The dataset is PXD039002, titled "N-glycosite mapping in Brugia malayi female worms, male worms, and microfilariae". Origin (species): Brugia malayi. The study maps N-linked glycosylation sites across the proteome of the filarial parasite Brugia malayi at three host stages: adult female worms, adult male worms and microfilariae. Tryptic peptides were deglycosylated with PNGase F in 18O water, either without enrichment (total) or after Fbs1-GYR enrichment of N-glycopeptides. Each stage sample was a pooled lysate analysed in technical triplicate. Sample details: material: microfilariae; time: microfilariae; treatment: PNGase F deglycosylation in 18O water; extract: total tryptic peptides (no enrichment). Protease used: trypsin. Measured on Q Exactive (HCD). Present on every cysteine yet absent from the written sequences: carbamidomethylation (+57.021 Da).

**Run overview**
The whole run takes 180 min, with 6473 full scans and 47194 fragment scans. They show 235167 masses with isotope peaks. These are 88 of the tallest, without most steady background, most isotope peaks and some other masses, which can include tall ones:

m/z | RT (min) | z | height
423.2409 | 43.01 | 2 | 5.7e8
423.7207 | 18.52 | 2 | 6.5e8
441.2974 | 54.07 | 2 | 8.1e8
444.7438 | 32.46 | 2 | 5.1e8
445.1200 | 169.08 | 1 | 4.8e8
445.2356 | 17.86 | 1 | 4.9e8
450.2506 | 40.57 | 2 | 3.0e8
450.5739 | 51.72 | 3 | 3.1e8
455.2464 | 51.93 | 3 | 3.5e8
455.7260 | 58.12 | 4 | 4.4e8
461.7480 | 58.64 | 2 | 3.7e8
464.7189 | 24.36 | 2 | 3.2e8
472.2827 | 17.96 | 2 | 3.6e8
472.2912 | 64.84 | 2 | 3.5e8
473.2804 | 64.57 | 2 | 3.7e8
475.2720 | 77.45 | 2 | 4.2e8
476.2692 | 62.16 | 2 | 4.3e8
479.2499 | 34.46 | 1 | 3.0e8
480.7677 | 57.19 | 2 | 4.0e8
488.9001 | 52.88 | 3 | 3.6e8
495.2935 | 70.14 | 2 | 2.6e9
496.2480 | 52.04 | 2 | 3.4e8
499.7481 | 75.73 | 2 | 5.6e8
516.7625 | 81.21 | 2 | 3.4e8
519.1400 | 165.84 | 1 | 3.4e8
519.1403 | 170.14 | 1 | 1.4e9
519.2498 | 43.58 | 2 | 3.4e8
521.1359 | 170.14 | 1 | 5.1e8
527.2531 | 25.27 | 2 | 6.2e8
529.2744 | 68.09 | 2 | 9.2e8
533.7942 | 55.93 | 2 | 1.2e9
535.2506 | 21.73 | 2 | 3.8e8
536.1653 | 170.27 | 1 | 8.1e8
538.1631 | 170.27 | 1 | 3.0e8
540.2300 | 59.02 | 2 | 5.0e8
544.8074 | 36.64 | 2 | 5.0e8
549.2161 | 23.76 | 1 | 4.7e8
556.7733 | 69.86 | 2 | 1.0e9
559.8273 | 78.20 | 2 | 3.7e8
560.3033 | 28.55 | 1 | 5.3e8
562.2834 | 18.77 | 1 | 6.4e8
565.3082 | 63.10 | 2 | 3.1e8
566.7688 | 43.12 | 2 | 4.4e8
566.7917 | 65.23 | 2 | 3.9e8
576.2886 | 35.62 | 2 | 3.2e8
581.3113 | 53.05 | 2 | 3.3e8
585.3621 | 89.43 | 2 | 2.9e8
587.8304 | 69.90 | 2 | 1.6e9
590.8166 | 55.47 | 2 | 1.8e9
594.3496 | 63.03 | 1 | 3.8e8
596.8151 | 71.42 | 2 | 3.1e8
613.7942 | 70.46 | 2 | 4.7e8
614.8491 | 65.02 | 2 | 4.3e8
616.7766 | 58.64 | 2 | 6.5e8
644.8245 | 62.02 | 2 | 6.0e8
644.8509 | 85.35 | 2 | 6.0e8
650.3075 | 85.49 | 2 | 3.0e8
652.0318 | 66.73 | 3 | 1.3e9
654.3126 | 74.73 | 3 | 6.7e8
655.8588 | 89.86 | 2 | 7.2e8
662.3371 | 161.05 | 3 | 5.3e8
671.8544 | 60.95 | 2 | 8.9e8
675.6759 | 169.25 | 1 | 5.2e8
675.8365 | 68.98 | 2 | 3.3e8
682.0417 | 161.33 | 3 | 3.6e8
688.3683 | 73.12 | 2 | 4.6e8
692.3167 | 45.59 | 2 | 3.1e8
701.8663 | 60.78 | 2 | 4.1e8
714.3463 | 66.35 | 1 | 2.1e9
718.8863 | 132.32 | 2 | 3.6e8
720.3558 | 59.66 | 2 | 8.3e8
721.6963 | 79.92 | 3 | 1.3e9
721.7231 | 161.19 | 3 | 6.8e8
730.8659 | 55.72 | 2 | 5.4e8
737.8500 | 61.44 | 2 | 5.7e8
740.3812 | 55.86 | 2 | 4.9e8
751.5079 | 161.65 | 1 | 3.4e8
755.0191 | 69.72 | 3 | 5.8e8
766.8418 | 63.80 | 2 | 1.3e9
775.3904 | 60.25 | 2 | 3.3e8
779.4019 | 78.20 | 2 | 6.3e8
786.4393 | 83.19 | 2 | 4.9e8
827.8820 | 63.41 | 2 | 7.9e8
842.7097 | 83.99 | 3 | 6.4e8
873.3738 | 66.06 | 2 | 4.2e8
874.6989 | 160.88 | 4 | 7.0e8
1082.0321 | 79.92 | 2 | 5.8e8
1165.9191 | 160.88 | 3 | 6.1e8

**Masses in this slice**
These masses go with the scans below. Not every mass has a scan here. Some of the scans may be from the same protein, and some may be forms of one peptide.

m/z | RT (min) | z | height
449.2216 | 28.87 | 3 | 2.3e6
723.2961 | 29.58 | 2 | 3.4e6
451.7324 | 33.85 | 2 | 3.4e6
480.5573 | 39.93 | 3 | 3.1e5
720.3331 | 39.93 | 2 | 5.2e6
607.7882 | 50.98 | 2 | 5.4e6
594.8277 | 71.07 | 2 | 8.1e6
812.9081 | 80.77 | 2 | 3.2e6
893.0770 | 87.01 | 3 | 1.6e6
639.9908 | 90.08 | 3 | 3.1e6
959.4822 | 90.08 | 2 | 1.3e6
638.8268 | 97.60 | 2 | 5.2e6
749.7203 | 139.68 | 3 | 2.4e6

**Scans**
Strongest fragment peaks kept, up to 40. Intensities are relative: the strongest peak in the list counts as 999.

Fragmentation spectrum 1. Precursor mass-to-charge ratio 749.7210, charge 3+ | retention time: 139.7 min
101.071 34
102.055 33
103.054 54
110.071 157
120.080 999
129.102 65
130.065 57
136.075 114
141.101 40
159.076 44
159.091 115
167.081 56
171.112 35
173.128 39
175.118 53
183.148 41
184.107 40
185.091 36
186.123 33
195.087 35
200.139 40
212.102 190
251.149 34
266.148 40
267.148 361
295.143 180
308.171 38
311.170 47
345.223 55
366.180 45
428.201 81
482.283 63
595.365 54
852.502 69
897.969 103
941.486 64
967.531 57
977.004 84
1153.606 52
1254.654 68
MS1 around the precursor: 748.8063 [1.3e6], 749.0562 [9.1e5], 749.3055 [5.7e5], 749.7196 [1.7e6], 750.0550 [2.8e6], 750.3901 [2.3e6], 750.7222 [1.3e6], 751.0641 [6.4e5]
Assignments: H immonium = 110.07, F immonium = 120.08, internal-AS = 159.08, W immonium = 159.09, internal-SP-H2O = 167.08, internal-AV = 171.11, y1 = 175.12, internal-SP = 185.09, internal-HG = 195.09, internal-LH = 251.15, a2 = 267.15, b2 = 295.14, internal-LHG = 308.17, y3 = 345.22, b3 = 366.18, y4 = 482.28, y5 = 595.37, y8 = 852.50, y9 = 967.53, y10 = 1153.61, y11 = 1254.65
ID: FFASPN[Deamidated]VNITWDSAVLHGLR selected as M+2 - possible; or FFASPNVN[Deamidated]ITWDSAVLHGLR selected as M+2 - possible
From: BMA-SAX-7, isoform i (Bma-sax-7, A0A1I9G775)

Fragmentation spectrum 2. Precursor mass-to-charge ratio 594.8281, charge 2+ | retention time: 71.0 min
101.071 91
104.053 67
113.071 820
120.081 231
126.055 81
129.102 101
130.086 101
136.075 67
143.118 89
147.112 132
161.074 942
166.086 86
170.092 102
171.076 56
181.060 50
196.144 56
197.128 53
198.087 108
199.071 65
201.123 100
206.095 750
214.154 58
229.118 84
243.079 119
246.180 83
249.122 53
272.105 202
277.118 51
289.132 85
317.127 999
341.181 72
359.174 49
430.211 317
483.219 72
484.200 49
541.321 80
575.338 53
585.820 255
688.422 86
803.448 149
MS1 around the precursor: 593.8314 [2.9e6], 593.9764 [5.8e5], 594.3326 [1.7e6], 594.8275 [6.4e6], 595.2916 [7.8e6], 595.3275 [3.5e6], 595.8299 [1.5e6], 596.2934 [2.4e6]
Assignments: a1 = 101.07, y1-H2O = 129.10, y1-NH3 = 130.09, y1 = 147.11, b2-H2O = 198.09, b2-NH3 = 199.07, y2 = 246.18, b5-H2O = 483.22, b5-NH3 = 484.20, y5 = 575.34, precursor-H2O++ = 585.82, y6 = 688.42, y7 = 803.45
ID: QSGLDLDTIVK - confident
From: Innexin (bma-inx-3, A0A0K0JAN5)

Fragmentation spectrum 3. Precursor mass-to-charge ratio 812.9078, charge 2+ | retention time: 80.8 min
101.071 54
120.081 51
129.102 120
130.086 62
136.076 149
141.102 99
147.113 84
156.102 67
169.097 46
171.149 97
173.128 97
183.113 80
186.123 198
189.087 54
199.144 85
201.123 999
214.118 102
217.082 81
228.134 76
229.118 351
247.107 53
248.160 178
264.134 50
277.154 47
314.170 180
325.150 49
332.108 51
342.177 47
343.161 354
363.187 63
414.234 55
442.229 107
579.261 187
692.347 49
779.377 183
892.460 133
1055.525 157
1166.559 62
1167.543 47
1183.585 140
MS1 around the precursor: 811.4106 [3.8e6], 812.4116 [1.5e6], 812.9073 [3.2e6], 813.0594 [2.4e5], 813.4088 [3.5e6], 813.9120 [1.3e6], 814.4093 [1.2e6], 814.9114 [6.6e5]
Assignments: Q immonium = 101.07, y1-H2O = 129.10, y1-NH3 = 130.09, Y immonium = 136.08, y1 = 147.11, internal-NV-CO = 186.12, internal-SE-CO = 189.09, a2 = 201.12, internal-NV = 214.12, internal-SE = 217.08, internal-IN = 228.13, b2 = 229.12, y2 = 248.16, internal-YL = 277.15, b3-H2O = 325.15, internal-SED = 332.11, internal-NVQ = 342.18, b3 = 343.16, y3 = 363.19, a4 = 414.23, b4 = 442.23, y5 = 579.26, y6 = 692.35, y7 = 779.38, y8 = 892.46, y9 = 1055.53, y10-NH3 = 1166.56, y10 = 1183.59
ID: DINVQYLSISEDTK - confident
From: Laminin related. see also lmb- protein 1, putative (A0A8L7TC31)

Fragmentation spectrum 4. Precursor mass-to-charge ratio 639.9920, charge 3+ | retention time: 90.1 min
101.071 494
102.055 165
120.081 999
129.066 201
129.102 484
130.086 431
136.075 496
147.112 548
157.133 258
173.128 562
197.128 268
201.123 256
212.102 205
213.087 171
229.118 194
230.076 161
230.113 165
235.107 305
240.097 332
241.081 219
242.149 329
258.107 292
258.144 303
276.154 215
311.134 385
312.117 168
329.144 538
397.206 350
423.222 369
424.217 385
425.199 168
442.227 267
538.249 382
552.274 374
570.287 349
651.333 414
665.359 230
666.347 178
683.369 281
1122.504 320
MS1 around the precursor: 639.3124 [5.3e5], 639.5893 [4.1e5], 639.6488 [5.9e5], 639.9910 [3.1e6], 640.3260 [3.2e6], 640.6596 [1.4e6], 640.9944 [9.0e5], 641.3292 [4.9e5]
Assignments: a1 = 101.07, E immonium = 102.06, F immonium = 120.08, y1-H2O = 129.10, y1-NH3 = 130.09, y1 = 147.11, internal-LD-CO = 201.12, internal-LD = 229.12, internal-DN = 230.08, a2 = 230.11, b2-H2O = 240.10, b2-NH3 = 241.08, internal-IQ = 242.15, b2 = 258.11, y2-H2O = 258.14, y2 = 276.15, b3-H2O = 311.13, b3-NH3 = 312.12, b3 = 329.14, y3 = 423.22, b4-H2O = 424.22, b4-NH3 = 425.20, b4 = 442.23, y4 = 538.25, b5-H2O = 552.27, b5 = 570.29, y5 = 651.33, b6-H2O = 665.36, b6-NH3 = 666.35, b6 = 683.37, y9 = 1122.50
ID: QEAIQLLDNNQLDFEK - confident
From: Laminin related. see also lmb- protein 1, putative (A0A8L7TC31)

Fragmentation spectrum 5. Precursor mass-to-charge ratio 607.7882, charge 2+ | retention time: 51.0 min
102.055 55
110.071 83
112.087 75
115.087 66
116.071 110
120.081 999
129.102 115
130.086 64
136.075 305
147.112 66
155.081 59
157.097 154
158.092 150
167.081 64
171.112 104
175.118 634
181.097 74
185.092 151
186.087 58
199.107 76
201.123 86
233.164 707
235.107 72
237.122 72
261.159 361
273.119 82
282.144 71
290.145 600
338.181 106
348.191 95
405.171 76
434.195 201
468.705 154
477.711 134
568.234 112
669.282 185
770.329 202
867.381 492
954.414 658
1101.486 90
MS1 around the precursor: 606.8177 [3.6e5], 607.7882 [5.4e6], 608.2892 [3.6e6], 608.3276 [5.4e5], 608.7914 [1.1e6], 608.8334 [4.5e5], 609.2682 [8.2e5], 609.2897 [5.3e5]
Assignments: R-NH3 immonium = 112.09, F immonium = 120.08, Y immonium = 136.08, internal-SP-CO = 157.10, y1-NH3 = 158.09, internal-SP-H2O = 167.08, internal-PT-CO = 171.11, y1 = 175.12, internal-PT-H2O = 181.10, internal-SP = 185.09, internal-PT = 199.11, a2 = 233.16, internal-FS = 235.11, b2 = 261.16, y2-NH3 = 273.12, y2 = 290.15, b3 = 348.19, y3 = 405.17, y7++ = 434.20, y8-H2O++ = 468.71, y8++ = 477.71, y4 = 568.23, y5 = 669.28, y6 = 770.33, y7 = 867.38, y8 = 954.41, y9 = 1101.49
ID: IFSPTTYDDR - confident
From: Innexin (bma-inx-3, A0A0K0JAN5)

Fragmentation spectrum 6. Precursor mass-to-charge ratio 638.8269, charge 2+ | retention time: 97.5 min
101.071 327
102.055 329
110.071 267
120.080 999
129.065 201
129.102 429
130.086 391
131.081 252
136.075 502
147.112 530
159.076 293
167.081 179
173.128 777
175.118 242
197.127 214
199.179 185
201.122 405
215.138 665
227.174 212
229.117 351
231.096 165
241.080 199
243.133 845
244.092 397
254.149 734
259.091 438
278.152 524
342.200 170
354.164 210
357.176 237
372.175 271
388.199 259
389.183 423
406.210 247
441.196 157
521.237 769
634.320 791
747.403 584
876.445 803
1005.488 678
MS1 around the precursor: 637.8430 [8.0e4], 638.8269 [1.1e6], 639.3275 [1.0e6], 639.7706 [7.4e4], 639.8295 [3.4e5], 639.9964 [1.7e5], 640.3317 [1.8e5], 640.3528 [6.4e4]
Assignments: Q immonium = 101.07, E immonium = 102.06, y1-H2O = 129.10, y1-NH3 = 130.09, a2 = 131.08, y1 = 147.11, b2 = 159.08, internal-SL-CO = 173.13, internal-IL-CO = 199.18, internal-SL = 201.12, internal-LE-CO = 215.14, internal-IL = 227.17, internal-LD = 229.12, internal-EE-CO = 231.10, internal-EE-H2O = 241.08, internal-LE = 243.13, internal-DQ = 244.09, b3-H2O = 254.15, internal-EE = 259.09, y2 = 278.15, internal-ILD = 342.20, internal-LEE-H2O = 354.16, internal-LDQ = 357.18, internal-LEE = 372.18, y3-H2O = 388.20, y3-NH3 = 389.18, y3 = 406.21, y4 = 521.24, y5 = 634.32, y6 = 747.40, y7 = 876.45, y8 = 1005.49
ID: ASLEEILDQMK - confident
From: Laminin related. see also lmb- protein 1, putative (A0A8L7TC31)

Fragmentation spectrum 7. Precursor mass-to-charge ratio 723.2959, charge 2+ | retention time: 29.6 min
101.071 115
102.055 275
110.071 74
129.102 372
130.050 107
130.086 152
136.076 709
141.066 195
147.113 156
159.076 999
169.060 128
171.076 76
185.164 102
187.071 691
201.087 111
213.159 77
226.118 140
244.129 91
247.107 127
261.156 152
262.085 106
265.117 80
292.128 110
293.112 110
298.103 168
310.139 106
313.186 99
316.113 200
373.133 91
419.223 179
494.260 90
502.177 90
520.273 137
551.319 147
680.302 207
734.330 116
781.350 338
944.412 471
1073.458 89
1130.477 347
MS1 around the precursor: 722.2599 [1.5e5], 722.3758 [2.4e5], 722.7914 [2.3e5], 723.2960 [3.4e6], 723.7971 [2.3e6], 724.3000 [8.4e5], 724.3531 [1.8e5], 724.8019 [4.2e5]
Assignments: E immonium = 102.06, y1-H2O = 129.10, y1-NH3 = 130.09, Y immonium = 136.08, y1 = 147.11, a2 = 159.08, b2-H2O = 169.06, b2 = 187.07, internal-AE = 201.09, y2-NH3 = 244.13, internal-YT-H2O = 247.11, y2 = 261.16, internal-TC = 262.09, internal-YT = 265.12, internal-EY = 293.11, b3-H2O = 298.10, b3 = 316.11, b4 = 373.13, y4 = 419.22, b5 = 502.18, y5 = 520.27, y6 = 680.30, y7 = 781.35, y8 = 944.41, y9 = 1073.46, y10 = 1130.48
ID: DAEGEYTCTGTNK - confident
From: BMA-SAX-7, isoform i (Bma-sax-7, A0A1I9G775)

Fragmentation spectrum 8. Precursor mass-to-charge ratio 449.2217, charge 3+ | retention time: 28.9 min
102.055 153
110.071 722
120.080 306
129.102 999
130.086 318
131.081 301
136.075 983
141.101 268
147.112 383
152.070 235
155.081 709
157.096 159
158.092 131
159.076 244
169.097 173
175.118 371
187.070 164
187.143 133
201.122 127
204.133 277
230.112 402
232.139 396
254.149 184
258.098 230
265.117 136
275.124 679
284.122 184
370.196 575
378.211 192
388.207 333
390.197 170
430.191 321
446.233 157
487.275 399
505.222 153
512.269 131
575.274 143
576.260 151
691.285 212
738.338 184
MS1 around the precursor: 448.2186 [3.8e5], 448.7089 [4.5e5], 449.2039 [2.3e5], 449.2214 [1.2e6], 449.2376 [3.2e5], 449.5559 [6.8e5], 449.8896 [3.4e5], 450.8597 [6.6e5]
Assignments: E immonium = 102.06, H immonium = 110.07, y1-H2O = 129.10, y1-NH3 = 130.09, y1 = 147.11, y2 = 204.13, b2 = 275.12, internal-PAD = 284.12, b3-H2O = 370.20, b3 = 388.21, y4 = 390.20, y9++ = 430.19, b4 = 487.28, y5 = 505.22, y6 = 576.26, y7 = 691.29
ID: HHIVPADADGEGK - confident
From: BMA-SAX-7, isoform i (Bma-sax-7, A0A1I9G775)

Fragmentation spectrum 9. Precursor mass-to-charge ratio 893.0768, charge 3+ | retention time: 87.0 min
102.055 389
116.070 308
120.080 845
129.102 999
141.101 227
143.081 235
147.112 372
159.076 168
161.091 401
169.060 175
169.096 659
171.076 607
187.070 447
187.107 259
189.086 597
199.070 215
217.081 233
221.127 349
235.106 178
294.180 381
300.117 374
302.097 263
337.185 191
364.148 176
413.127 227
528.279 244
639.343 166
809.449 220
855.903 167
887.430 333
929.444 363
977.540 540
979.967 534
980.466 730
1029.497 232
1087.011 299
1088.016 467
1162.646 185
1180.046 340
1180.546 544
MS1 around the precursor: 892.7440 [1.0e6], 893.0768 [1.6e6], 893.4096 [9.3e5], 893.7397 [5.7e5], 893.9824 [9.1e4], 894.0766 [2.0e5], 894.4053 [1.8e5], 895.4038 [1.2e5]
Assignments: E immonium = 102.06, F immonium = 120.08, y1-H2O = 129.10, internal-PA-CO = 141.10, y1 = 147.11, internal-SA = 159.08, a2 = 161.09, internal-EG-H2O = 169.06, internal-PA = 169.10, b2-H2O = 171.08, internal-EG = 187.07, b2 = 189.09, internal-SE-H2O = 199.07, internal-SE = 217.08, y3++ = 221.13, internal-SF = 235.11, y2 = 294.18, b3-H2O = 300.12, internal-GED = 302.10, internal-PAPA = 337.19, internal-TFD = 364.15, y4 = 528.28, y12++ = 639.34, y7 = 809.45, y16++ = 855.90, y17++ = 929.44, y9 = 977.54, y18++ = 979.97, y18++ isotope = 980.47, y19++ = 1029.50, y20++ = 1087.01, y11 = 1162.65, y22++ = 1180.05, y22++ isotope = 1180.55
ID: TSEGEDVTFDCSAN[Deamidated]GKPAPAISFFK selected as M+1 - probable
From: BMA-SAX-7, isoform i (Bma-sax-7, A0A1I9G775)

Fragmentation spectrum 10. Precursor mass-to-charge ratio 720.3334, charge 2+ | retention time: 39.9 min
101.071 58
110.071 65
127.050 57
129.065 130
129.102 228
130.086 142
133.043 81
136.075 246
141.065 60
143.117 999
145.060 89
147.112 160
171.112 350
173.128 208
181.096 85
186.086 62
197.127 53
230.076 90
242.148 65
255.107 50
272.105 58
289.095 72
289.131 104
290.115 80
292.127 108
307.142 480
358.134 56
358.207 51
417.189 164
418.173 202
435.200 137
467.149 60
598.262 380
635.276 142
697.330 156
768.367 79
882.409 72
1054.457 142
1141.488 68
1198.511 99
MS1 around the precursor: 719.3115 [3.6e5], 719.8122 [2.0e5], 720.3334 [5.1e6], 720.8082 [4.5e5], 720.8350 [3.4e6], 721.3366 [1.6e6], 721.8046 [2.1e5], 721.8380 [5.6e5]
Assignments: Q immonium = 101.07, internal-GS-H2O = 127.05, internal-AG = 129.07, y1-H2O = 129.10, y1-NH3 = 130.09, C(cam) immonium = 133.04, Y immonium = 136.08, a2 = 143.12, internal-GS = 145.06, y1 = 147.11, b2 = 171.11, internal-NA = 186.09, internal-DN = 230.08, b3 = 242.15, internal-QC = 289.10, y2-H2O = 289.13, y2-NH3 = 290.12, internal-YQ = 292.13, y2 = 307.14, internal-GDNA = 358.13, y3-H2O = 417.19, y3-NH3 = 418.17, y3 = 435.20, y4 = 598.26, y12++ = 635.28, y5 = 697.33, y6 = 768.37, y7 = 882.41, y9 = 1054.46, y10 = 1141.49, y11 = 1198.51
ID: GIAGSGDNAVYQCK - confident
From: BMA-SAX-7, isoform i (Bma-sax-7, A0A1I9G775)

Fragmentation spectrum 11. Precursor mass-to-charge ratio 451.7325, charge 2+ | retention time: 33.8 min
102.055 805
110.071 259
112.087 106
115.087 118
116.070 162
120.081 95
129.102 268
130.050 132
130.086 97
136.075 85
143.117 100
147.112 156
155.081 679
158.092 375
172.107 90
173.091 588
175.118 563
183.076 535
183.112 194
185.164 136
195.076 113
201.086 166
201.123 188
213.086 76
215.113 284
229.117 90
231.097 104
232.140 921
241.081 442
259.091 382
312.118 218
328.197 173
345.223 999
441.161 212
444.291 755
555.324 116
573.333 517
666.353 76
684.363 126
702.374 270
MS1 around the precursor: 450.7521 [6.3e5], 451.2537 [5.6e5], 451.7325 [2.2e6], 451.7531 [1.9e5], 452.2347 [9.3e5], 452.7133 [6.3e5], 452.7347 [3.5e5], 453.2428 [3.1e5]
Assignments: a1 = 102.06, R-NH3 immonium = 112.09, y1-NH3 = 158.09, a2 = 173.09, y1 = 175.12, b2-H2O = 183.08, b2 = 201.09, internal-EV-CO = 201.12, y2-NH3 = 215.11, internal-EV = 229.12, internal-EE-CO = 231.10, y2 = 232.14, internal-EE-H2O = 241.08, internal-EE = 259.09, b3-H2O = 312.12, y3-NH3 = 328.20, y3 = 345.22, b4-H2O = 441.16, y4 = 444.29, y5-H2O = 555.32, y5 = 573.33, y6-H2O = 684.36, y6 = 702.37
ID: EAEEVLGR - confident
From: Laminin related. see also lmb- protein 1, putative (A0A8L7TC31)

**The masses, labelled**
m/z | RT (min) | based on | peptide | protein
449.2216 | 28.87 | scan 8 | HHIVPADADGEGK | Bma-sax-7
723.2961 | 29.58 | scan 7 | DAEGEYTCTGTNK | Bma-sax-7
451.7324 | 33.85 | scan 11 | EAEEVLGR | Laminin related. see also lmb- protein 1, putative (A0A8L7TC31)
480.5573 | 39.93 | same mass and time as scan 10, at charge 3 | GIAGSGDNAVYQCK | Bma-sax-7
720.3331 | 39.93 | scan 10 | GIAGSGDNAVYQCK | Bma-sax-7
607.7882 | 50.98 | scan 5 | IFSPTTYDDR | bma-inx-3
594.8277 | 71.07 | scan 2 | QSGLDLDTIVK | bma-inx-3
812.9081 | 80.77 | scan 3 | DINVQYLSISEDTK | Laminin related. see also lmb- protein 1, putative (A0A8L7TC31)
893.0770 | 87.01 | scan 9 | TSEGEDVTFDCSAN[Deamidated]GKPAPAISFFK selected as M+1 | Bma-sax-7
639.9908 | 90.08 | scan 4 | QEAIQLLDNNQLDFEK | Laminin related. see also lmb- protein 1, putative (A0A8L7TC31)
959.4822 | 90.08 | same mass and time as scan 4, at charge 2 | QEAIQLLDNNQLDFEK | Laminin related. see also lmb- protein 1, putative (A0A8L7TC31)
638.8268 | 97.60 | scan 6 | ASLEEILDQMK | Laminin related. see also lmb- protein 1, putative (A0A8L7TC31)
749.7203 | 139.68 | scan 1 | FFASPN[Deamidated]VNITWDSAVLHGLR selected as M+2 (uncertain) | Bma-sax-7

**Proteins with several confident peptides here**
- Scans 1, 7, 8, 9 and 10: 5 peptides of BMA-SAX-7, isoform i (Bma-sax-7, A0A1I9G775). These scans cover residues 210-234, 265-278, 322-354 and 363-375 of its 1192 residues.
- Scans 2 and 5: 2 peptides of Innexin (bma-inx-3, A0A0K0JAN5). These scans cover residues 14-23 and 129-139 of its 426 residues.
- Scans 3, 4, 6 and 11: 4 peptides of Laminin related. see also lmb- protein 1, putative (A0A8L7TC31). These scans cover residues 1362-1377, 1461-1468, 1502-1512 and 1662-1675 of its 1791 residues.